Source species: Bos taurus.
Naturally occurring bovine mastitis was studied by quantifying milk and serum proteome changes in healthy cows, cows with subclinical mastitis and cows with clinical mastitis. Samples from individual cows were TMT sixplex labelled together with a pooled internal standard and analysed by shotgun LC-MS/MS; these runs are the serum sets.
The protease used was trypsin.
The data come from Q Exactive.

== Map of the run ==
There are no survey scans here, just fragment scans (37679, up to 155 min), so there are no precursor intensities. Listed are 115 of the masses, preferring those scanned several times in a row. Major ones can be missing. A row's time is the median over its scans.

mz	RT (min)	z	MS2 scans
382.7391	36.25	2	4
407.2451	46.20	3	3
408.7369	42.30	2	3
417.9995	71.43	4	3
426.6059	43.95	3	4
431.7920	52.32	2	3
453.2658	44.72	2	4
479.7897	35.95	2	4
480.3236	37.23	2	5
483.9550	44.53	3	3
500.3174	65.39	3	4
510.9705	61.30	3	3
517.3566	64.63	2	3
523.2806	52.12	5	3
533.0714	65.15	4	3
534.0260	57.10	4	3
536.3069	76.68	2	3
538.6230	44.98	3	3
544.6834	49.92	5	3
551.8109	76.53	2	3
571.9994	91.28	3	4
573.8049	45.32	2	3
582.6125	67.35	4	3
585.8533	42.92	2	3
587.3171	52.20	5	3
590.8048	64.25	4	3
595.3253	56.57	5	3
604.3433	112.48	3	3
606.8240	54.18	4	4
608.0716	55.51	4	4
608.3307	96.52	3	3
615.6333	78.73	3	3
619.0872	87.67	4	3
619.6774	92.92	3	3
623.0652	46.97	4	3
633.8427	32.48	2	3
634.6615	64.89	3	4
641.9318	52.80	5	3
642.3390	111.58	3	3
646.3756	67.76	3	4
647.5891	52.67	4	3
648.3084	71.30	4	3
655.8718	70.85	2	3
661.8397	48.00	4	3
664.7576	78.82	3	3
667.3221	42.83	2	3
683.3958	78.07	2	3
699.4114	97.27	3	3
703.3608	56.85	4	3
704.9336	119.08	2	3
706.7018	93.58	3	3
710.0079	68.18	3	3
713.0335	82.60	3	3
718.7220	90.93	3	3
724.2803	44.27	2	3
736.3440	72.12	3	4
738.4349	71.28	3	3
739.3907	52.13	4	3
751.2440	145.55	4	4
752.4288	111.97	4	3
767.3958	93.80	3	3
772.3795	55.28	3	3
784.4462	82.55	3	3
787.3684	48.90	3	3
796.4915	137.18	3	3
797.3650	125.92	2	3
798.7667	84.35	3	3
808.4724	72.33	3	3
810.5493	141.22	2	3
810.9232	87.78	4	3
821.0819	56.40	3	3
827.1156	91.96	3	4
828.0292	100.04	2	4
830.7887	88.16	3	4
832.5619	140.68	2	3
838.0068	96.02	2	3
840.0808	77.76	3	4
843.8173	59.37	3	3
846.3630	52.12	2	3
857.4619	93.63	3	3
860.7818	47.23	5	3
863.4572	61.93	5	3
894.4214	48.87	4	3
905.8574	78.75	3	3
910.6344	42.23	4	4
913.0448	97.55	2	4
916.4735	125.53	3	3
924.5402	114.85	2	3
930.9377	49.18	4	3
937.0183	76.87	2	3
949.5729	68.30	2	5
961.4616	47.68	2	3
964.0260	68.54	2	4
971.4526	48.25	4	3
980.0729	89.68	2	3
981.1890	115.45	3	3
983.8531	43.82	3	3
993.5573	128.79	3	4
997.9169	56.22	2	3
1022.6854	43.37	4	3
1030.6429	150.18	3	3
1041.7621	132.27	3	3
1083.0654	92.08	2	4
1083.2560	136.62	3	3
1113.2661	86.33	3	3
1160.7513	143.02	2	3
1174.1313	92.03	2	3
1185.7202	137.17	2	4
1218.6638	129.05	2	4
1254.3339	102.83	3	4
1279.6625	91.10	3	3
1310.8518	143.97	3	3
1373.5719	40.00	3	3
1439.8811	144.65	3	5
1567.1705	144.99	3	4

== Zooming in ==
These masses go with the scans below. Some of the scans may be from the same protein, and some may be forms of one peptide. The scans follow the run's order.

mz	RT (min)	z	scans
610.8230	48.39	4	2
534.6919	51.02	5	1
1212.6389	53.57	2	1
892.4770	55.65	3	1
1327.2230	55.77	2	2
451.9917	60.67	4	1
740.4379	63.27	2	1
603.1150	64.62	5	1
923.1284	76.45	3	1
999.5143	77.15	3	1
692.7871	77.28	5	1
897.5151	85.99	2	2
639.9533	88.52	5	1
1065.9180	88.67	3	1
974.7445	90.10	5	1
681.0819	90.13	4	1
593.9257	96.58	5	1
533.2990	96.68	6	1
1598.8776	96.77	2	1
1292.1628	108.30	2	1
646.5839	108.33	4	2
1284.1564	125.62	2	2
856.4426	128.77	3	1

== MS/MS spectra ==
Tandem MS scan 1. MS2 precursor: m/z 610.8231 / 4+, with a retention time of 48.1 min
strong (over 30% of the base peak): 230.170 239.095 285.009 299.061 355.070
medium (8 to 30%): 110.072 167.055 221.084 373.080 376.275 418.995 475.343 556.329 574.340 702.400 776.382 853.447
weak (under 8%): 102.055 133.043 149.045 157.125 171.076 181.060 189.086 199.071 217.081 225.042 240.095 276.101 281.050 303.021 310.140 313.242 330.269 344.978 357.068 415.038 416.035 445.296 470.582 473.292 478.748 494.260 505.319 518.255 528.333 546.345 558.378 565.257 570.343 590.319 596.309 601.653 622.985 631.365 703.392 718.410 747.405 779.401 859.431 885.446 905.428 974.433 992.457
Assignments: 376.275 [y1 +K(tmt)] | 475.343 [y2 +V] | 779.401 [y9++] | 885.446 [y11++ +PD] | 622.985 [y12+++ +P] | 217.081 [b2 +ES] | 574.340 [b3 +K(tmt)] | 558.378 [y3-CH4SO] | 718.410 [y4-CH4SO] | 747.405 [y9-CH4SO++] | 853.447 [y11-CH4SO++] | 199.071 [b2-H2O] | 556.329 [b3-H2O] | 102.055 [a1] | 189.086 [a2] | 546.345 [a3] | 133.043 [imm C(cam)] | 230.170 [tag ion]
ID: ESK(tmt)PPDSSK(tmt)DEC(cam)M(ox)VK(tmt) (0.80)
Source protein: Serotransferrin (TF, Q29443), if the peptide is right

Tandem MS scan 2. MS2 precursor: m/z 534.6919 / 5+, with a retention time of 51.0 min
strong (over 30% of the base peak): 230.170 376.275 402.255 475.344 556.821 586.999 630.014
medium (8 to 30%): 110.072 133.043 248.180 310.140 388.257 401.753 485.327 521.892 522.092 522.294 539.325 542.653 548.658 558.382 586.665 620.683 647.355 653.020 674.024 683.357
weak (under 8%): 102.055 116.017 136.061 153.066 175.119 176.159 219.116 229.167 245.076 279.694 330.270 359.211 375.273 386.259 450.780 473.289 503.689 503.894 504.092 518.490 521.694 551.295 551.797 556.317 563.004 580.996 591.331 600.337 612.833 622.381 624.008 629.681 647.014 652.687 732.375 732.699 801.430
Assignments: 376.275 [y1 +K(tmt)] | 475.344 [y2 +V] | 622.381 [y3 +M(ox)] | 359.211 [b1 +(tmt)-E] | 402.255 [b3++ +SK(tmt)] | 450.780 [b4++ +P] | 556.821 [b6++ +PD] | 600.337 [b7++ +S] | 548.658 [b9+++ +SK(tmt)] | 586.999 [b10+++ +D] | 630.014 [b11+++ +E] | 683.357 [b12+++ +C(cam)] | 732.375 [b13+++ +M(ox)] | 558.382 [y3-CH4SO] | 591.331 [b7-H2O++] | 521.892 [prec-CH4SO^5] | 245.076 [DE internal] | 310.140 [PPD internal] | 473.289 [K(tmt)D internal] | 647.355 [DSSK(tmt) internal] | 102.055 [imm E] | 133.043 [imm C(cam)] | 230.170 [tag ion] | 522.092 [prec-CH4SO^5 isotope] | 522.294 [prec-CH4SO^5 2nd isotope]
ID: (tmt)-ESK(tmt)PPDSSK(tmt)DEC(cam)M(ox)VK(tmt) (0.99)
Source protein: Serotransferrin (TF, Q29443)

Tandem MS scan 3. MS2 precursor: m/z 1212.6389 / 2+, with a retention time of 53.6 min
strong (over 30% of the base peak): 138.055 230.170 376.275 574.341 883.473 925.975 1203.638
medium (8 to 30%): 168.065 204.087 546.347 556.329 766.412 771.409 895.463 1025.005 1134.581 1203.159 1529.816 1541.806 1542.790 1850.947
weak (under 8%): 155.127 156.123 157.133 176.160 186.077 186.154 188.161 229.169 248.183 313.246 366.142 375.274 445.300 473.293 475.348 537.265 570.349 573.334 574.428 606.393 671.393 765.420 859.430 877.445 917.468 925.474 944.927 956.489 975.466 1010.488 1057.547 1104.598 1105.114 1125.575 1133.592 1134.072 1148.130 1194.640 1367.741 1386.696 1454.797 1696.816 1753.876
Assignments: 376.275 [y1 +K(tmt)] | 475.348 [y2 +V] | 606.393 [y3 +M] | 766.412 [y4 +C(cam)] | 895.463 [y5 +E] | 1010.488 [y6 +D] | 1367.741 [y7 +K(tmt)] | 1454.797 [y8 +S] | 1541.806 [y9 +S] | 771.409 [y9++] | 1753.876 [y11 +PD] | 877.445 [y11++] | 1850.947 [y12 +P] | 925.975 [y12++] | 1104.598 [y13++ +K(tmt)] | 1148.130 [y14++ +S] | 574.341 [b3 +ESK(tmt)] | 671.393 [b4 +P] | 883.473 [b6 +PD] | 1057.547 [b8 +SS] | 1529.816 [b10 +K(tmt)D] | 765.420 [b10++] | 975.466 [b13++ +EC(cam)M] | 1025.005 [b14++ +V] | 917.468 [y12-NH3++] | 556.329 [b3-H2O] | 546.347 [a3] | 1203.638 [prec-H2O++] | 445.300 [SK(tmt) internal] | 473.293 [K(tmt)D internal] | 230.170 [tag ion]
ID: ESK(tmt)PPDSSK(tmt)DEC(cam)MVK(tmt) (0.99)
Source protein: Serotransferrin (TF, Q29443)

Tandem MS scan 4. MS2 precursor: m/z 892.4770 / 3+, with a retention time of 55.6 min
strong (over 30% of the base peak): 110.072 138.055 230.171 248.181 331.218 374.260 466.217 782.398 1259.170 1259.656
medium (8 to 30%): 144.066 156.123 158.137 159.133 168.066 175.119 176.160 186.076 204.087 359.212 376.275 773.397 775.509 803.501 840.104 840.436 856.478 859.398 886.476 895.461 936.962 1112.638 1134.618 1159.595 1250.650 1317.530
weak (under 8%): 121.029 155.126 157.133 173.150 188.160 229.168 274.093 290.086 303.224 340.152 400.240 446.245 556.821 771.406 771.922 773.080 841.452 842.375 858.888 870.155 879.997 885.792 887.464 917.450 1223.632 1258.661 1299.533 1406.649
Assignments: 376.275 [y1 +K(tmt)] | 782.398 [y9++] | 936.962 [y12++ +PPD] | 773.080 [y14+++ +SK(tmt)] | 359.212 [b1 +(tmt)-E] | 446.245 [b2 +S] | 803.501 [b3 +K(tmt)] | 1112.638 [b6 +PPD] | 556.821 [b6++] | 879.997 [b10++] | 773.397 [y9-H2O++] | 331.218 [a1] | 775.509 [a3] | 886.476 [prec-H2O+++] | 230.171 [tag ion]
ID: (tmt)-ESK(tmt)PPDSSK(tmt)DEC(cam)MVK(tmt) with a sodium ion in place of a proton (+21.982 Da); the site is not settled (0.40)
Source protein: Serotransferrin (TF, Q29443), if the peptide is right

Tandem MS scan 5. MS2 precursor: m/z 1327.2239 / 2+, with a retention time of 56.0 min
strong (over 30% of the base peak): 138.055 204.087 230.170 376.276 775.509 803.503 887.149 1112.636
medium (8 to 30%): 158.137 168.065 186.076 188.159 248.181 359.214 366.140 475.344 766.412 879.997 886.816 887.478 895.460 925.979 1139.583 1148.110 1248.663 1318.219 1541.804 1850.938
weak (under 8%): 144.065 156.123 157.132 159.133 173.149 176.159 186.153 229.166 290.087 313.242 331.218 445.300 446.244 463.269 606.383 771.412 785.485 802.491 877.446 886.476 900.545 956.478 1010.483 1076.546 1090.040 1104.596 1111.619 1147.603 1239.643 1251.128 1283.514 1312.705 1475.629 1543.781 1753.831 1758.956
Relative to scan 3, the neutral mass is about 229.17 Da heavier. The peaks in common include scan 3's y6, y9, y9++, y11++, y12, y12++, y13++ and y14++. Moved by the same mass, divided by the ion's charge: scan 3's b3 to 803.503, b4 to 900.545, b6 to 1112.636, b10 to 1758.956, b10++ to 879.997.
Assignments: 376.276 [y1 +K(tmt)] | 475.344 [y2 +V] | 606.383 [y3 +M] | 766.412 [y4 +C(cam)] | 895.460 [y5 +E] | 1010.483 [y6 +D] | 1541.804 [y9 +SSK(tmt)] | 771.412 [y9++] | 877.446 [y11++ +PD] | 1850.938 [y12 +P] | 925.979 [y12++] | 1104.596 [y13++ +K(tmt)] | 1148.110 [y14++ +S] | 359.214 [b1 +(tmt)-E] | 446.244 [b2 +S] | 803.503 [b3 +K(tmt)] | 900.545 [b4 +P] | 1112.636 [b6 +PD] | 1758.956 [b10] | 879.997 [b10++] | 1090.040 [b13++ +EC(cam)M] | 1139.583 [b14++ +V] | 785.485 [b3-H2O] | 331.218 [a1] | 775.509 [a3] | 1318.219 [prec-H2O++] | 445.300 [SK(tmt) internal] | 230.170 [tag ion]
ID: (tmt)-ESK(tmt)PPDSSK(tmt)DEC(cam)MVK(tmt) (0.99)
Source protein: Serotransferrin (TF, Q29443)

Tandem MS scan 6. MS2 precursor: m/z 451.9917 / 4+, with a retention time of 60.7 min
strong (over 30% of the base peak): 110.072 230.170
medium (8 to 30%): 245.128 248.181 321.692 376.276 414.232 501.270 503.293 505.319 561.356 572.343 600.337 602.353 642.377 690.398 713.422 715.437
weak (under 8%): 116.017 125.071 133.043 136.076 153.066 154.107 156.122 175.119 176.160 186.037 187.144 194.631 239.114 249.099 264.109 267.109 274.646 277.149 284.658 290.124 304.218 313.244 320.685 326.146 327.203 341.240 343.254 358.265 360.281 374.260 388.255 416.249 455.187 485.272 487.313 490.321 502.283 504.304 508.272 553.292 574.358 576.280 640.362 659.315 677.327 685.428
Assignments: 376.276 [y1 +K(tmt)] | 490.321 [y2 +N] | 561.356 [y3 +A] | 690.398 [y4 +E] | 414.232 [y5++ +H] | 508.272 [y7++ +ST] | 416.249 [b1 +(tmt)-W] | 576.280 [b2 +C(cam)] | 677.327 [b3 +T] | 358.265 [y1-H2O] | 659.315 [b3-H2O] | 388.255 [a1] | 326.146 [STH internal] | 455.187 [STHE internal] | 110.072 [imm H] | 133.043 [imm C(cam)] | 230.170 [tag ion]
ID: (tmt)-WC(cam)TISTHEANK(tmt) (0.99)
Source protein: Serotransferrin (TF, Q29443)

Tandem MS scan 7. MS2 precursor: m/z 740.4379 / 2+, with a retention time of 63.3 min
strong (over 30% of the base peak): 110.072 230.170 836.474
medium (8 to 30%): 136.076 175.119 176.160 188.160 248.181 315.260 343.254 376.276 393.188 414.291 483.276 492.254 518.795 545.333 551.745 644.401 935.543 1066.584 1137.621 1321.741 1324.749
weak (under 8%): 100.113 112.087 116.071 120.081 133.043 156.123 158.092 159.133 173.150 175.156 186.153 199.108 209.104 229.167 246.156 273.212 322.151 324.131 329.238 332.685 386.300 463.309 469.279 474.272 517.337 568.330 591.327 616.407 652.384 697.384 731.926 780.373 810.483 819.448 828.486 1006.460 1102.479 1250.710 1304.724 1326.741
Assignments: 175.119 [y1 +R] | 246.156 [y2 +A] | 652.384 [y6] | 836.474 [y8 +PS] | 935.543 [y9 +V] | 1066.584 [y10 +M] | 1137.621 [y11 +A] | 343.254 [b1 +(tmt)-L] | 414.291 [b2 +A] | 545.333 [b3 +M] | 644.401 [b4 +V] | 828.486 [b6 +PS] | 483.276 [b7++ +H] | 518.795 [b8++ +A] | 568.330 [b9++ +V] | 158.092 [y1-NH3] | 819.448 [y8-NH3] | 474.272 [b7-H2O++] | 315.260 [a1] | 386.300 [a2] | 517.337 [a3] | 616.407 [a4] | 731.926 [prec-NH3++] | 209.104 [HA internal] | 322.151 [PSH internal] | 393.188 [PSHA internal] | 492.254 [PSHAV internal] | 591.327 [PSHAVV internal] | 110.072 [imm H] | 112.087 [imm R-NH3] | 230.170 [tag ion]
ID: (tmt)-LAMVPSHAVVAR (0.99)
Source protein: Serotransferrin (TF, Q29443)

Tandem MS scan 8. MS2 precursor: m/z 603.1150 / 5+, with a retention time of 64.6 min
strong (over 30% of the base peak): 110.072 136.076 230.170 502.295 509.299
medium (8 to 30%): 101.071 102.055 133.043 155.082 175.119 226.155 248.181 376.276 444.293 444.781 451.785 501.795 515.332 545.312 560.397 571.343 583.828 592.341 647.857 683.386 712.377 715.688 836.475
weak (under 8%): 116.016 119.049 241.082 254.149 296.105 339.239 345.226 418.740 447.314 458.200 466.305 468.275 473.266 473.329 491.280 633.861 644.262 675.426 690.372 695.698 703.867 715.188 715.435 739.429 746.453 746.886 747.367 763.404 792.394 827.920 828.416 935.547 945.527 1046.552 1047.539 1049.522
Against scan 7, the neutral mass is about 1531.68 Da heavier. The peaks in common include scan 7's y1, y8 and y9.
Assignments: 175.119 [y1 +R] | 345.226 [y3 +VA] | 444.293 [y4 +V] | 515.332 [y5 +A] | 739.429 [y7 +SH] | 836.475 [y8 +P] | 418.740 [y8++] | 935.547 [y9 +V] | 468.275 [y9++] | 633.861 [y12++ +LAM(ox)] | 444.781 [b4++] | 501.795 [b5++ +N] | 101.071 [imm Q] | 102.055 [imm E] | 110.072 [imm H] | 133.043 [imm C(cam)] | 136.076 [imm Y] | 230.170 [tag ion]
ID: (tmt)-K(tmt)SVDNYQEC(cam)YLAM(ox)VPSHAVVAR (0.90)
Source protein: a variant or close relative of Serotransferrin (TF, Q29443)

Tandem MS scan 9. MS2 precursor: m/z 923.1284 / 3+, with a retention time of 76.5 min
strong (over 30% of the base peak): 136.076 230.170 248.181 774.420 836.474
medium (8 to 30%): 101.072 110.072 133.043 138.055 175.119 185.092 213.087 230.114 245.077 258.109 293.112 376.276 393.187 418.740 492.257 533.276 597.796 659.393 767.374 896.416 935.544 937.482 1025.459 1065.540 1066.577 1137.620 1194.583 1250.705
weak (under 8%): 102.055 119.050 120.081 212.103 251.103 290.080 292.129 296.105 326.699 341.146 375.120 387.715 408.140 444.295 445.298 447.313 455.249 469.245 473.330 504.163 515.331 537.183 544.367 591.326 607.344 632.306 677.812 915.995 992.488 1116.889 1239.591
Relative to scan 7, this peptide measures about 1287.50 Da heavier. The peaks in common include scan 7's y1, y8, y9, y10 and y11.
Assignments: 175.119 [y1 +R] | 444.295 [y4 +VVA] | 515.331 [y5 +A] | 326.699 [y6++ +H] | 836.474 [y8 +PS] | 418.740 [y8++] | 935.544 [y9 +V] | 1066.577 [y10 +M] | 1137.620 [y11 +A] | 1250.705 [y12 +L] | 445.298 [b2 +K(tmt)S] | 544.367 [b3 +V] | 659.393 [b4 +D] | 774.420 [b5 +D] | 387.715 [b5++] | 937.482 [b6 +Y] | 469.245 [b6++] | 1065.540 [b7 +Q] | 533.276 [b7++] | 1194.583 [b8 +E] | 597.796 [b8++] | 677.812 [b9++ +C(cam)] | 185.092 [PS internal] | 230.114 [QE-CO internal] | 258.109 [QE internal] | 290.080 [EC(cam) internal] | 292.129 [YQ internal] | 393.187 [PSHA internal] | 492.257 [PSHAV internal] | 591.326 [PSHAVV internal] | 101.072 [imm Q] | 102.055 [imm E] | 110.072 [imm H] | 133.043 [imm C(cam)] | 136.076 [imm Y] | 230.170 [tag ion]
ID: K(tmt)SVDDYQEC(cam)YLAMVPSHAVVAR (0.98)
Source protein: Serotransferrin (TF, Q29443)

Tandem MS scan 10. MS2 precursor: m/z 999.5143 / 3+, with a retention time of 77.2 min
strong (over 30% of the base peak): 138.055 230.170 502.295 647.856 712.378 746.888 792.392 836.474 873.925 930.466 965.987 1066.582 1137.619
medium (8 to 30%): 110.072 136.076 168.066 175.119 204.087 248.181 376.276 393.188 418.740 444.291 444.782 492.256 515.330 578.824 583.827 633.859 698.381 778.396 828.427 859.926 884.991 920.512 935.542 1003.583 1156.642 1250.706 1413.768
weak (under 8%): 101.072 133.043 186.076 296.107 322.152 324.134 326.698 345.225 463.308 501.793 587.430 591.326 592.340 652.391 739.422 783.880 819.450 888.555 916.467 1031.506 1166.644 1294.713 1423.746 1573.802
Compared with scan 9, this peptide measures about 229.16 Da heavier. The peaks in common include that scan's y5, y6++, y8, y8++, y9, y10, y11 and y12. Moved by the same mass, divided by the ion's charge: that scan's b4 to 888.555, b5 to 1003.583, b5++ to 502.295, b6 to 1166.644, b6++ to 583.827.
Assignments: 175.119 [y1 +R] | 345.225 [y3 +VA] | 444.291 [y4 +V] | 515.330 [y5 +A] | 652.391 [y6 +H] | 326.698 [y6++] | 739.422 [y7 +S] | 836.474 [y8 +P] | 418.740 [y8++] | 935.542 [y9 +V] | 1066.582 [y10 +M] | 1137.619 [y11 +A] | 1250.706 [y12 +L] | 1413.768 [y13 +Y] | 1573.802 [y14 +C(cam)] | 587.430 [b1 +(tmt)-K(tmt)] | 888.555 [b4 +SVD] | 444.782 [b4++] | 1003.583 [b5 +D] | 502.295 [b5++] | 1166.644 [b6 +Y] | 583.827 [b6++] | 1294.713 [b7 +Q] | 647.856 [b7++] | 1423.746 [b8 +E] | 712.378 [b8++] | 792.392 [b9++ +C(cam)] | 873.925 [b10++ +Y] | 930.466 [b11++ +L] | 965.987 [b12++ +A] | 1031.506 [b13++ +M] | 819.450 [y8-NH3] | 698.381 [y13-H2O++] | 778.396 [y14-H2O++] | 783.880 [b9-NH3++] | 322.152 [PSH internal] | 393.188 [PSHA internal] | 492.256 [PSHAV internal] | 591.326 [PSHAVV internal] | 101.072 [imm Q] | 110.072 [imm H] | 133.043 [imm C(cam)] | 136.076 [imm Y] | 230.170 [tag ion]
ID: (tmt)-K(tmt)SVDDYQEC(cam)YLAMVPSHAVVAR (0.99)
Source protein: Serotransferrin (TF, Q29443)

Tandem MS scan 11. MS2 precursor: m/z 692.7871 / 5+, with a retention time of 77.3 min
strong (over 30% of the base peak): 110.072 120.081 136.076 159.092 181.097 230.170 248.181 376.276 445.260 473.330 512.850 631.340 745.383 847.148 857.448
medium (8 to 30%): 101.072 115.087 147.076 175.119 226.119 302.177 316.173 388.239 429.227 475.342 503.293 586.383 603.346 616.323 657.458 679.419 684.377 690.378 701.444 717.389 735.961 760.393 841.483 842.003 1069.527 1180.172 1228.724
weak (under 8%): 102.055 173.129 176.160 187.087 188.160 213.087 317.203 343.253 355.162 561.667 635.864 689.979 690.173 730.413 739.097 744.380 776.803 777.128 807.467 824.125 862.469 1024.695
Assignments: 175.119 [y1 +R] | 503.293 [y4 +SIQ] | 760.393 [y6 +QE] | 857.448 [y7 +P] | 429.227 [y7++] | 1069.527 [y9 +PD] | 317.203 [b1 +(tmt)-S] | 388.239 [b2 +A] | 445.260 [b3 +G] | 631.340 [b4 +W] | 745.383 [b5 +N] | 603.346 [a4] | 717.389 [a5] | 355.162 [PQE internal] | 101.072 [imm Q] | 102.055 [imm E] | 136.076 [imm Y] | 159.092 [imm W] | 230.170 [tag ion]
ID: (tmt)-SAGWNIPMAK(tmt)LYK(tmt)ELPDPQESIQR via the M+1 peak (0.90)
Source protein: Serotransferrin (TF, Q29443)

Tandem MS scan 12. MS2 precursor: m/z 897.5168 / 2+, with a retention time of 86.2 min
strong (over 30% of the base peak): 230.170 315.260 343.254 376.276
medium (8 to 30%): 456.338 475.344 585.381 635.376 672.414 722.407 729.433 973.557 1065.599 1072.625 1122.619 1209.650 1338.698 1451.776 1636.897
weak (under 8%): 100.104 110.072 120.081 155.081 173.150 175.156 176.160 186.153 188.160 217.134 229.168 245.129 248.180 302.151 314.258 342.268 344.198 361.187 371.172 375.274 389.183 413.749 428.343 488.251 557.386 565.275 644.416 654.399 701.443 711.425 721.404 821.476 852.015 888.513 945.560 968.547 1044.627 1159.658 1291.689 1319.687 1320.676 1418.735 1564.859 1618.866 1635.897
Assignments: 376.276 [y1 +K(tmt)] | 475.344 [y2 +V] | 635.376 [y3 +C(cam)] | 722.407 [y4 +S] | 821.476 [y5 +V] | 968.547 [y6 +F] | 1065.599 [y7 +P] | 1122.619 [y8 +G] | 1209.650 [y9 +S] | 1338.698 [y10 +E] | 1451.776 [y11 +L] | 343.254 [b1 +(tmt)-I] | 456.338 [b2 +L] | 585.381 [b3 +E] | 672.414 [b4 +S] | 729.433 [b5 +G] | 973.557 [b7 +PF] | 1072.625 [b8 +V] | 1159.658 [b9 +S] | 1319.687 [b10 +C(cam)] | 1320.676 [y10-H2O] | 654.399 [b4-H2O] | 711.425 [b5-H2O] | 315.260 [a1] | 428.343 [a2] | 557.386 [a3] | 644.416 [a4] | 701.443 [a5] | 945.560 [a7] | 1044.627 [a8] | 1291.689 [a10] | 888.513 [prec-H2O++] | 155.081 [GP internal] | 217.134 [PF-CO internal] | 245.129 [PF internal] | 302.151 [GPF internal] | 344.198 [PFV internal] | 389.183 [SGPF internal] | 120.081 [imm F] | 230.170 [tag ion]
ID: (tmt)-ILESGPFVSC(cam)VK(tmt) (0.99)
Source protein: Serotransferrin (TF, Q29443)

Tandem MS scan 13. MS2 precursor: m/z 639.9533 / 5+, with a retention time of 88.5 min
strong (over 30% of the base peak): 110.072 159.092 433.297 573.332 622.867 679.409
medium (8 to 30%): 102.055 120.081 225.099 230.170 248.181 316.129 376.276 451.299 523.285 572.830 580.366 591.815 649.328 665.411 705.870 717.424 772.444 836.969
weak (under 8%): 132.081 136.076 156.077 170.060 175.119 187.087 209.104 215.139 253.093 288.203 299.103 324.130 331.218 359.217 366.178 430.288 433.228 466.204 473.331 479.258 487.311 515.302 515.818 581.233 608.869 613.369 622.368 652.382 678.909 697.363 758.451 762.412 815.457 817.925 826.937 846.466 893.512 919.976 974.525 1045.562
Assignments: 376.276 [y1 +K(tmt)] | 433.297 [y2 +G] | 580.366 [y3 +F] | 717.424 [y4 +H] | 359.217 [y4++] | 846.466 [y5 +E] | 974.525 [y6 +Q] | 1045.562 [y7 +A] | 523.285 [y7++] | 591.815 [y8++ +H] | 649.328 [y9++ +N(deam)] | 705.870 [y10++ +L] | 762.412 [y11++ +L] | 826.937 [y12++ +E] | 919.976 [y13++ +W] | 331.218 [b1 +(tmt)-T] | 430.288 [b2 +V] | 487.311 [b3 +G] | 451.299 [b5++ +GK(tmt)] | 515.818 [b6++ +E] | 573.332 [b7++ +D] | 622.867 [b8++ +V] | 679.409 [b9++ +I] | 772.444 [b10++ +W] | 836.969 [b11++ +E] | 893.512 [b12++ +L] | 479.258 [y6-NH3++] | 697.363 [y10-NH3++] | 817.925 [y12-H2O++] | 209.104 [HA internal] | 225.099 [N(deam)H-CO internal] | 253.093 [N(deam)H internal] | 316.129 [WE internal] | 324.130 [N(deam)HA internal] | 366.178 [LN(deam)H internal] | 466.204 [HAQE internal] | 102.055 [imm E] | 110.072 [imm H] | 120.081 [imm F] | 159.092 [imm W] | 230.170 [tag ion]
ID: (tmt)-TVGGK(tmt)EDVIWELLN(deam)HAQEHFGK(tmt) (0.98)
Source protein: Serotransferrin (TF, Q29443)

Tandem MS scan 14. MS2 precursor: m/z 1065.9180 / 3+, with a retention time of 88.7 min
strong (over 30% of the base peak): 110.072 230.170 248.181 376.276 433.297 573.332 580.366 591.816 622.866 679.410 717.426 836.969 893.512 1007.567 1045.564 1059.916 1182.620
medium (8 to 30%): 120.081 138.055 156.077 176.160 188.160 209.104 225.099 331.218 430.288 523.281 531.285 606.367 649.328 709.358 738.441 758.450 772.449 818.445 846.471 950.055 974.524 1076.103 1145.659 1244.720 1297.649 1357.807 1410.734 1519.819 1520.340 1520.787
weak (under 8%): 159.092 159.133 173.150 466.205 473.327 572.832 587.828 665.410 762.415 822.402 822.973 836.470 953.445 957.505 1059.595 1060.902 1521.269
Same neutral mass as scan 13, at another charge and at about the same time. Recurring here: scan 13's y4, y5, y6, y7, y7++, y8++, y9++ and y11++.
Assignments: 376.276 [y1 +K(tmt)] | 433.297 [y2 +G] | 580.366 [y3 +F] | 717.426 [y4 +H] | 846.471 [y5 +E] | 974.524 [y6 +Q] | 1045.564 [y7 +A] | 523.281 [y7++] | 1182.620 [y8 +H] | 591.816 [y8++] | 1297.649 [y9 +N(deam)] | 649.328 [y9++] | 1410.734 [y10 +L] | 762.415 [y11++ +L] | 331.218 [b1 +(tmt)-T] | 430.288 [b2 +V] | 1145.659 [b7] | 573.332 [b7++] | 1244.720 [b8 +V] | 622.866 [b8++] | 1357.807 [b9 +I] | 679.410 [b9++] | 772.449 [b10++ +W] | 836.969 [b11++ +E] | 893.512 [b12++ +L] | 950.055 [b13++ +L] | 1007.567 [b14++ +N(deam)] | 1076.103 [b15++ +H] | 957.505 [y6-NH3] | 1059.916 [prec-H2O+++] | 209.104 [HA internal] | 466.205 [HAQE internal] | 110.072 [imm H] | 120.081 [imm F] | 159.092 [imm W] | 230.170 [tag ion]
ID: (tmt)-TVGGK(tmt)EDVIWELLN(deam)HAQEHFGK(tmt) (0.99)
Source protein: Serotransferrin (TF, Q29443)

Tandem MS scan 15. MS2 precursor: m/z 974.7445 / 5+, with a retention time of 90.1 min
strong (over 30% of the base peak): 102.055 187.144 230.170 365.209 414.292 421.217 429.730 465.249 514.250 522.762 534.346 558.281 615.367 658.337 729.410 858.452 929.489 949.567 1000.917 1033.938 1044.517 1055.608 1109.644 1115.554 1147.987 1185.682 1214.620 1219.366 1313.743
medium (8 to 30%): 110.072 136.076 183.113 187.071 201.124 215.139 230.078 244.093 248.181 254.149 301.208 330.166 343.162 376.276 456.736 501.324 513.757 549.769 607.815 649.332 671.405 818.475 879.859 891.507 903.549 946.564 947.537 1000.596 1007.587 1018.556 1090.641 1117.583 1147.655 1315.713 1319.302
Assignments: 376.276 [y1 +K(tmt)] | 534.346 [y3 +GT] | 671.405 [y4 +H] | 818.475 [y5 +F] | 1018.556 [y7 +AE] | 1313.743 [y10 +PVV] | 949.567 [y13++ +NLK(tmt)] | 1055.608 [y15++ +PN(deam)] | 1319.302 [y18++ +GLK(tmt)] | 879.859 [y18+++] | 903.549 [y19+++ +A] | 946.564 [y20+++ +E] | 1000.917 [y21+++ +Y] | 1033.938 [y22+++ +V] | 1090.641 [y24+++ +GL] | 1109.644 [y25+++ +G] | 1147.987 [y26+++ +D] | 1185.682 [y27+++ +L] | 1219.366 [y28+++ +T] | 301.208 [b1 +(tmt)-A] | 414.292 [b2 +I] | 501.324 [b3 +S] | 615.367 [b4 +N] | 729.410 [b5 +N] | 858.452 [b6 +E] | 929.489 [b7 +A] | 1044.517 [b8 +D] | 1115.554 [b9 +A] | 1214.620 [b10 +V] | 183.113 [IS-H2O internal] | 187.071 [AD internal] | 187.144 [TL-CO internal] | 201.124 [IS internal] | 215.139 [TL internal] | 230.078 [N(deam)N internal] | 244.093 [NE internal] | 330.166 [TLD internal] | 343.162 [N(deam)NL internal] | 102.055 [imm E] | 110.072 [imm H] | 136.076 [imm Y] | 230.170 [tag ion]
ID: (tmt)-AISNNEADAVTLDGGLVYEAGLK(tmt)PN(deam)NLK(tmt)PVVAEFHGTK(tmt) (0.85) or (tmt)-AISNNEADAVTLDGGLVYEAGLK(tmt)PNN(deam)LK(tmt)PVVAEFHGTK(tmt) (0.10)
Source protein: Serotransferrin (TF, Q29443)

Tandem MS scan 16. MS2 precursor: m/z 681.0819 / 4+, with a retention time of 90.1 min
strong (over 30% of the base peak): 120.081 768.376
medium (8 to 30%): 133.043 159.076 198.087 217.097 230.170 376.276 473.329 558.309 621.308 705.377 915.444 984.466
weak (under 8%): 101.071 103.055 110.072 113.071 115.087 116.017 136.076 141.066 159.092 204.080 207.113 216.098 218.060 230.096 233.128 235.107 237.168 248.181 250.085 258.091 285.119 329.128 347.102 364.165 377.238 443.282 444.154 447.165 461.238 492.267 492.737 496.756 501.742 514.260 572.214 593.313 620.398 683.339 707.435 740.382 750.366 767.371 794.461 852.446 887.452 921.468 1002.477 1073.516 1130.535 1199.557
Assignments: 376.276 [y1 +K(tmt)] | 473.329 [y2 +P] | 237.168 [y2++] | 620.398 [y3 +F] | 707.435 [y4 +S] | 794.461 [y5 +S] | 683.339 [y10++] | 443.282 [b3 +(tmt)-AAA] | 558.309 [b4 +N(deam)] | 705.377 [b5 +F] | 852.446 [b6 +F] | 921.468 [b7-H2O] | 141.066 [SA-H2O internal] | 159.076 [SA internal] | 198.087 [QS-H2O internal] | 207.113 [FS-CO internal] | 216.098 [QS internal] | 217.097 [FS-H2O internal] | 230.096 [PC(cam)-CO internal] | 235.107 [FS internal] | 258.091 [PC(cam) internal] | 329.128 [PC(cam)A internal] | 347.102 [C(cam)AD internal] | 444.154 [PC(cam)AD internal] | 572.214 [PC(cam)ADQ internal] | 101.071 [imm Q] | 120.081 [imm F] | 133.043 [imm C(cam)] | 230.170 [tag ion]
ID: (tmt)-AAAN(deam)FFSASC(cam)VPC(cam)ADQSSFPK(tmt) (0.99)
Source protein: Serotransferrin (TF, Q29443)

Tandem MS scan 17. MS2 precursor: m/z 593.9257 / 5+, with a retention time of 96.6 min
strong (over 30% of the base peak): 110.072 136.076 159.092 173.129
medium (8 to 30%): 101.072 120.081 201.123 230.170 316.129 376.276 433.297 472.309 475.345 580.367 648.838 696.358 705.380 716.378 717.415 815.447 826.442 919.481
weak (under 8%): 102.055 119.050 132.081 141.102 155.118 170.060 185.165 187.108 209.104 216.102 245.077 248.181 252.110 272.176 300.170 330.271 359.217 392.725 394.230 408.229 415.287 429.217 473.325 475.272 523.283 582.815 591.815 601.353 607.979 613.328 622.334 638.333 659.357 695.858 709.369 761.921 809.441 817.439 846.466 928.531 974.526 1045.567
Relative to scan 13, the neutral mass is about 230.14 Da lighter. Shared peaks include that scan's y2, y3, y4++, y5, y6, y7, y7++ and y8++.
Assignments: 376.276 [y1 +K(tmt)] | 433.297 [y2 +G] | 580.367 [y3 +F] | 359.217 [y4++ +H] | 846.466 [y5 +E] | 974.526 [y6 +Q] | 1045.567 [y7 +A] | 523.283 [y7++] | 591.815 [y8++ +H] | 648.838 [y9++ +N] | 705.380 [y10++ +L] | 761.921 [y11++ +L] | 826.442 [y12++ +E] | 919.481 [y13++ +W] | 613.328 [y13+++] | 201.123 [b2 +TV] | 415.287 [y2-H2O] | 582.815 [y8-H2O++] | 817.439 [y12-H2O++] | 392.725 [b6-NH3++] | 173.129 [a2] | 209.104 [HA internal] | 245.077 [ED internal] | 252.110 [NH internal] | 272.176 [IW-CO internal] | 300.170 [IW internal] | 316.129 [WE internal] | 472.309 [GGK(tmt) internal] | 601.353 [GGK(tmt)E internal] | 659.357 [GK(tmt)ED internal] | 101.072 [imm Q] | 102.055 [imm E] | 110.072 [imm H] | 120.081 [imm F] | 159.092 [imm W] | 230.170 [tag ion]
ID: TVGGK(tmt)EDVIWELLNHAQEHFGK(tmt) (0.99)
Source protein: Serotransferrin (TF, Q29443)

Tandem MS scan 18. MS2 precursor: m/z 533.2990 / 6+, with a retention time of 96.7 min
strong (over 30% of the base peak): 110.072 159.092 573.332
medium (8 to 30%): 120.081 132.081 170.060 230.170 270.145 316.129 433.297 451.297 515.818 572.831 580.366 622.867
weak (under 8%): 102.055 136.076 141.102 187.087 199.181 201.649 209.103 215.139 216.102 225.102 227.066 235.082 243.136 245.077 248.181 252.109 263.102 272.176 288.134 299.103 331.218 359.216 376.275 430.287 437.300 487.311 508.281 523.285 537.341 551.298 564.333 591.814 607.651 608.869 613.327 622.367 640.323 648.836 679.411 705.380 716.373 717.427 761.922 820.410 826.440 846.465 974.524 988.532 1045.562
Compared with scan 17, the neutral mass is about 229.16 Da heavier. The peaks in common include that scan's y7, y7++, y8++, y9++, y10++, y11++, y12++ and y13+++. Moved by the same mass: scan 17's b2 to 430.287.
Assignments: 376.275 [y1 +K(tmt)] | 433.297 [y2 +G] | 580.366 [y3 +F] | 717.427 [y4 +H] | 359.216 [y4++] | 846.465 [y5 +E] | 974.524 [y6 +Q] | 1045.562 [y7 +A] | 523.285 [y7++] | 591.814 [y8++ +H] | 648.836 [y9++ +N] | 705.380 [y10++ +L] | 761.922 [y11++ +L] | 508.281 [y11+++] | 826.440 [y12++ +E] | 551.298 [y12+++] | 613.327 [y13+++ +W] | 331.218 [b1 +(tmt)-T] | 430.287 [b2 +V] | 487.311 [b3 +G] | 451.297 [b5++ +GK(tmt)] | 515.818 [b6++ +E] | 573.332 [b7++ +D] | 622.867 [b8++ +V] | 679.411 [b9++ +I] | 640.323 [y9-NH3++] | 209.103 [HA internal] | 215.139 [EL-CO internal] | 227.066 [ED-H2O internal] | 243.136 [EL internal] | 245.077 [ED internal] | 252.109 [NH internal] | 288.134 [WE-CO internal] | 316.129 [WE internal] | 102.055 [imm E] | 110.072 [imm H] | 120.081 [imm F] | 159.092 [imm W] | 230.170 [tag ion]
ID: (tmt)-TVGGK(tmt)EDVIWELLNHAQEHFGK(tmt) (0.99)
Source protein: Serotransferrin (TF, Q29443)

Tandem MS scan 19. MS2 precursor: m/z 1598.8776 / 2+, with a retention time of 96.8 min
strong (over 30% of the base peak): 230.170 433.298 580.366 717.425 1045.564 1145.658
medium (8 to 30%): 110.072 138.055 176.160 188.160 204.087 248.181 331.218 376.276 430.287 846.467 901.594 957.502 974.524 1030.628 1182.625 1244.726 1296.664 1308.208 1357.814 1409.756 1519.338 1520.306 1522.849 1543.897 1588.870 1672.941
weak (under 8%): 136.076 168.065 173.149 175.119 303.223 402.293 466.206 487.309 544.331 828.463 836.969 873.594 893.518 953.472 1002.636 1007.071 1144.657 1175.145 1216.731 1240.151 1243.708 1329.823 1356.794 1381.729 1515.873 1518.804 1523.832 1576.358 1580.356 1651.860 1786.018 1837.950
Assignments: 376.276 [y1 +K(tmt)] | 433.298 [y2 +G] | 580.366 [y3 +F] | 717.425 [y4 +H] | 846.467 [y5 +E] | 974.524 [y6 +Q] | 1045.564 [y7 +A] | 1182.625 [y8 +H] | 1296.664 [y9 +N] | 1409.756 [y10 +L] | 1522.849 [y11 +L] | 1651.860 [y12 +E] | 1837.950 [y13 +W] | 331.218 [b1 +(tmt)-T] | 430.287 [b2 +V] | 487.309 [b3 +G] | 544.331 [b4 +G] | 901.594 [b5 +K(tmt)] | 1030.628 [b6 +E] | 1145.658 [b7 +D] | 1244.726 [b8 +V] | 1357.814 [b9 +I] | 1543.897 [b10 +W] | 1672.941 [b11 +E] | 836.969 [b11++] | 1786.018 [b12 +L] | 893.518 [b12++] | 1007.071 [b14++ +LN] | 1175.145 [b17++ +HAQ] | 1308.208 [b19++ +EH] | 1381.729 [b20++ +F] | 828.463 [y5-H2O] | 957.502 [y6-NH3] | 303.223 [a1] | 402.293 [a2] | 873.594 [a5] | 1002.636 [a6] | 1216.731 [a8] | 1329.823 [a9] | 1588.870 [prec-H2O++] | 466.206 [HAQE internal] | 110.072 [imm H] | 230.170 [tag ion]
ID: (tmt)-TVGGK(tmt)EDVIWELLNHAQEHFGK(tmt) via the M+2 peak (0.99)
Source protein: Serotransferrin (TF, Q29443)

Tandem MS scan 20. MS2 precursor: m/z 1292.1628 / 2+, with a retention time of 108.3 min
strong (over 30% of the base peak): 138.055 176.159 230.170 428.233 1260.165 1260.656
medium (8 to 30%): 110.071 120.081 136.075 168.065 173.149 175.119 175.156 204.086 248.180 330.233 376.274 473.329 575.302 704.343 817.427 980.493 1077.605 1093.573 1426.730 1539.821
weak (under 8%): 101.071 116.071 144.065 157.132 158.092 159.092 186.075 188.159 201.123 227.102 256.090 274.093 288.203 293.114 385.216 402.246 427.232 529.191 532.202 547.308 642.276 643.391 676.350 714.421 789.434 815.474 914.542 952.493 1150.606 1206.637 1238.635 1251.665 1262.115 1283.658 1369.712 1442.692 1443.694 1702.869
Assignments: 175.119 [y1 +R] | 288.203 [y2 +L] | 402.246 [y3 +N] | 643.391 [y5 +LQ] | 714.421 [y6 +A] | 815.474 [y7 +T] | 914.542 [y8 +V] | 1077.605 [y9 +Y] | 1206.637 [y10 +E] | 1369.712 [y11 +Y] | 1426.730 [y12 +G] | 1539.821 [y13 +L] | 1702.869 [y14 +Y] | 158.092 [y1-NH3] | 385.216 [y3-NH3] | 676.350 [y11-H2O++] | 428.233 [b2-CH4SO] | 575.302 [b3-CH4SO] | 704.343 [b4-CH4SO] | 817.427 [b5-CH4SO] | 980.493 [b6-CH4SO] | 1093.573 [b7-CH4SO] | 101.071 [imm Q] | 120.081 [imm F] | 136.075 [imm Y] | 230.170 [tag ion]
ID: (tmt)-M(ox)DFELYLGYEYVTALQNLR (0.90)
Source protein: Serotransferrin (TF, Q29443)

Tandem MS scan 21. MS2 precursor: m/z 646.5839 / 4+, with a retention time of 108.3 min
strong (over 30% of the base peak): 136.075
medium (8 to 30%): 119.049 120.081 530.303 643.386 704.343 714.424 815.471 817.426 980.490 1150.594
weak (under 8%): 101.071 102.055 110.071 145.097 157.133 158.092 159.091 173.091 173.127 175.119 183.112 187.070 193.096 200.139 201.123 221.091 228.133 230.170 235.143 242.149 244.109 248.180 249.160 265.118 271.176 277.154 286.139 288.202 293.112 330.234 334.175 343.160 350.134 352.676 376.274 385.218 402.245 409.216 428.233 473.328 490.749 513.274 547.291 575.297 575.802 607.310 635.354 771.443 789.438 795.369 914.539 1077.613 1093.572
Same neutral mass as scan 20, at another charge and at about the same time. Recurring here: scan 20's y1, y2, y3, y5, y6, y7 and y8.
Assignments: 175.119 [y1 +R] | 288.202 [y2 +L] | 402.245 [y3 +N] | 530.303 [y4 +Q] | 643.386 [y5 +L] | 714.424 [y6 +A] | 815.471 [y7 +T] | 914.539 [y8 +V] | 158.092 [y1-NH3] | 271.176 [y2-NH3] | 385.218 [y3-NH3] | 513.274 [y4-NH3] | 428.233 [b2-CH4SO] | 575.297 [b3-CH4SO] | 704.343 [b4-CH4SO] | 817.426 [b5-CH4SO] | 980.490 [b6-CH4SO] | 1093.572 [b7-CH4SO] | 1150.594 [b8-CH4SO] | 145.097 [TA-CO internal] | 173.091 [TA internal] | 173.127 [VT-CO internal] | 183.112 [VT-H2O internal] | 193.096 [GY-CO internal] | 200.139 [NL-CO internal] | 201.123 [VT internal] | 221.091 [GY internal] | 228.133 [NL internal] | 242.149 [LQ internal] | 249.160 [LY-CO internal] | 265.118 [YE-CO internal] | 277.154 [LY internal] | 293.112 [YE internal] | 334.175 [YLG internal] | 350.134 [GYE internal] | 101.071 [imm Q] | 102.055 [imm E] | 120.081 [imm F] | 136.075 [imm Y] | 230.170 [tag ion]
ID: (tmt)-M(ox)DFELYLGYEYVTALQNLR (0.99)
Source protein: Serotransferrin (TF, Q29443)

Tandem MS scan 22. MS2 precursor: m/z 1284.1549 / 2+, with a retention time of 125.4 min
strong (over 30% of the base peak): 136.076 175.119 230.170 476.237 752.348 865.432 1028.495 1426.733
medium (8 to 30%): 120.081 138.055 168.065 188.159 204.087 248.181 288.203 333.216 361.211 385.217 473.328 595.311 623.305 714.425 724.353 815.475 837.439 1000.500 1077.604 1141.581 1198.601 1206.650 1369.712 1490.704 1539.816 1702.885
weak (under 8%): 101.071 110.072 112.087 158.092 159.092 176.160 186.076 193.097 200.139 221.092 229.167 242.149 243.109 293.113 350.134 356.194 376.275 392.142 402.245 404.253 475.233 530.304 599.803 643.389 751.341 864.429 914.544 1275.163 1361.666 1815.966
Relative to scan 21, this peptide measures about 16.01 Da lighter. Shared peaks include scan 21's y1, y2, y3, y4, y5, y6, y7 and y8.
Assignments: 175.119 [y1 +R] | 288.203 [y2 +L] | 402.245 [y3 +N] | 530.304 [y4 +Q] | 643.389 [y5 +L] | 714.425 [y6 +A] | 815.475 [y7 +T] | 914.544 [y8 +V] | 1077.604 [y9 +Y] | 1206.650 [y10 +E] | 1369.712 [y11 +Y] | 1426.733 [y12 +G] | 1539.816 [y13 +L] | 1702.885 [y14 +Y] | 1815.966 [y15 +L] | 361.211 [b1 +(tmt)-M] | 476.237 [b2 +D] | 623.305 [b3 +F] | 752.348 [b4 +E] | 865.432 [b5 +L] | 1028.495 [b6 +Y] | 1141.581 [b7 +L] | 1198.601 [b8 +G] | 1361.666 [b9 +Y] | 1490.704 [b10 +E] | 158.092 [y1-NH3] | 385.217 [y3-NH3] | 333.216 [a1] | 595.311 [a3] | 724.353 [a4] | 837.439 [a5] | 1000.500 [a6] | 193.097 [GY-CO internal] | 221.092 [GY internal] | 242.149 [LQ internal] | 243.109 [QN internal] | 293.113 [YE internal] | 350.134 [GYE internal] | 356.194 [LQN internal] | 392.142 [DFE internal] | 101.071 [imm Q] | 112.087 [imm R-NH3] | 120.081 [imm F] | 136.076 [imm Y] | 230.170 [tag ion]
ID: (tmt)-MDFELYLGYEYVTALQNLR (0.99)
Source protein: Serotransferrin (TF, Q29443)

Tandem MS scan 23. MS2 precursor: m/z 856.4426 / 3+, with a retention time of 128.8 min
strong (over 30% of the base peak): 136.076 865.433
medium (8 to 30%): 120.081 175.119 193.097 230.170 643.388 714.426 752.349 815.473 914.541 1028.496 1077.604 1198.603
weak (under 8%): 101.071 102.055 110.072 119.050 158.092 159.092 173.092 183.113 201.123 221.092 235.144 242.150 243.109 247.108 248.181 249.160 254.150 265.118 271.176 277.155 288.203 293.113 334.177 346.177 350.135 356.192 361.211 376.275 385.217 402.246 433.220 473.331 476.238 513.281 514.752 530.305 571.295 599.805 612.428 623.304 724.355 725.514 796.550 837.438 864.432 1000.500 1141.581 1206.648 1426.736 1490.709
The same neutral mass as scan 22, in a different charge state, but 3 min later. Recurring here: scan 22's y4, y5, y6, y7, y8, y9, y10 and y12.
Assignments: 175.119 [y1 +R] | 288.203 [y2 +L] | 402.246 [y3 +N] | 530.305 [y4 +Q] | 643.388 [y5 +L] | 714.426 [y6 +A] | 815.473 [y7 +T] | 914.541 [y8 +V] | 1077.604 [y9 +Y] | 1206.648 [y10 +E] | 1426.736 [y12 +GY] | 361.211 [b1 +(tmt)-M] | 476.238 [b2 +D] | 623.304 [b3 +F] | 752.349 [b4 +E] | 865.433 [b5 +L] | 1028.496 [b6 +Y] | 1141.581 [b7 +L] | 1198.603 [b8 +G] | 1490.709 [b10 +YE] | 158.092 [y1-NH3] | 271.176 [y2-NH3] | 385.217 [y3-NH3] | 513.281 [y4-NH3] | 724.355 [a4] | 837.438 [a5] | 1000.500 [a6] | 173.092 [TA internal] | 183.113 [VT-H2O internal] | 193.097 [GY-CO internal] | 201.123 [VT internal] | 221.092 [GY internal] | 242.150 [LQ internal] | 243.109 [QN internal] | 249.160 [LY-CO internal] | 265.118 [YE-CO internal] | 277.155 [LY internal] | 293.113 [YE internal] | 334.177 [YLG internal] | 350.135 [GYE internal] | 356.192 [LQN internal] | 101.071 [imm Q] | 102.055 [imm E] | 120.081 [imm F] | 136.076 [imm Y] | 230.170 [tag ion]
ID: (tmt)-MDFELYLGYEYVTALQNLR (0.99)
Source protein: Serotransferrin (TF, Q29443)

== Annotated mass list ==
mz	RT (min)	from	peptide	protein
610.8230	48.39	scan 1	ESK(tmt)PPDSSK(tmt)DEC(cam)M(ox)VK(tmt) (uncertain)	TF, if the peptide is right
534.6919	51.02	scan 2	(tmt)-ESK(tmt)PPDSSK(tmt)DEC(cam)M(ox)VK(tmt)	TF
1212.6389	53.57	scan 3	ESK(tmt)PPDSSK(tmt)DEC(cam)MVK(tmt)	TF
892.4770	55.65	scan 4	(tmt)-ESK(tmt)PPDSSK(tmt)DEC(cam)MVK(tmt), carrying a sodium ion in place of a proton (+21.982 Da) at an undetermined site (only a guess)	TF, if the peptide is right
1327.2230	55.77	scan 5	(tmt)-ESK(tmt)PPDSSK(tmt)DEC(cam)MVK(tmt)	TF
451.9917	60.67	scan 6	(tmt)-WC(cam)TISTHEANK(tmt)	TF
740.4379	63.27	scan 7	(tmt)-LAMVPSHAVVAR	TF
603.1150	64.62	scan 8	(tmt)-K(tmt)SVDNYQEC(cam)YLAM(ox)VPSHAVVAR	a variant or close relative of TF
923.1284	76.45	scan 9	K(tmt)SVDDYQEC(cam)YLAMVPSHAVVAR	TF
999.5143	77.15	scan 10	(tmt)-K(tmt)SVDDYQEC(cam)YLAMVPSHAVVAR	TF
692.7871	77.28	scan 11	(tmt)-SAGWNIPMAK(tmt)LYK(tmt)ELPDPQESIQR via the M+1 peak	TF
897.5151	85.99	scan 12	(tmt)-ILESGPFVSC(cam)VK(tmt)	TF
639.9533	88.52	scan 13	(tmt)-TVGGK(tmt)EDVIWELLN(deam)HAQEHFGK(tmt)	TF
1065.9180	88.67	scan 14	(tmt)-TVGGK(tmt)EDVIWELLN(deam)HAQEHFGK(tmt)	TF
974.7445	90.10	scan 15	(tmt)-AISNNEADAVTLDGGLVYEAGLK(tmt)PN(deam)NLK(tmt)PVVAEFHGTK(tmt) (site uncertain)	TF
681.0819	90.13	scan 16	(tmt)-AAAN(deam)FFSASC(cam)VPC(cam)ADQSSFPK(tmt)	TF
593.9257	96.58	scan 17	TVGGK(tmt)EDVIWELLNHAQEHFGK(tmt)	TF
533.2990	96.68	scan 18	(tmt)-TVGGK(tmt)EDVIWELLNHAQEHFGK(tmt)	TF
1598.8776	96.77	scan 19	(tmt)-TVGGK(tmt)EDVIWELLNHAQEHFGK(tmt) via the M+2 peak	TF
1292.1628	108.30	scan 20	(tmt)-M(ox)DFELYLGYEYVTALQNLR	TF
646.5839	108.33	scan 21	(tmt)-M(ox)DFELYLGYEYVTALQNLR	TF
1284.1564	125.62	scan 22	(tmt)-MDFELYLGYEYVTALQNLR	TF
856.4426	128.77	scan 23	(tmt)-MDFELYLGYEYVTALQNLR	TF

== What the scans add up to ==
- Scans 2, 3, 5, 6, 7, 8, 9, 10, 11, 12, 13, 14, 15, 16, 17, 18, 19, 20, 21, 22 and 23: 11 peptides of Serotransferrin (TF, Q29443) or of its close relatives. Scans 1 and 4 may belong here too.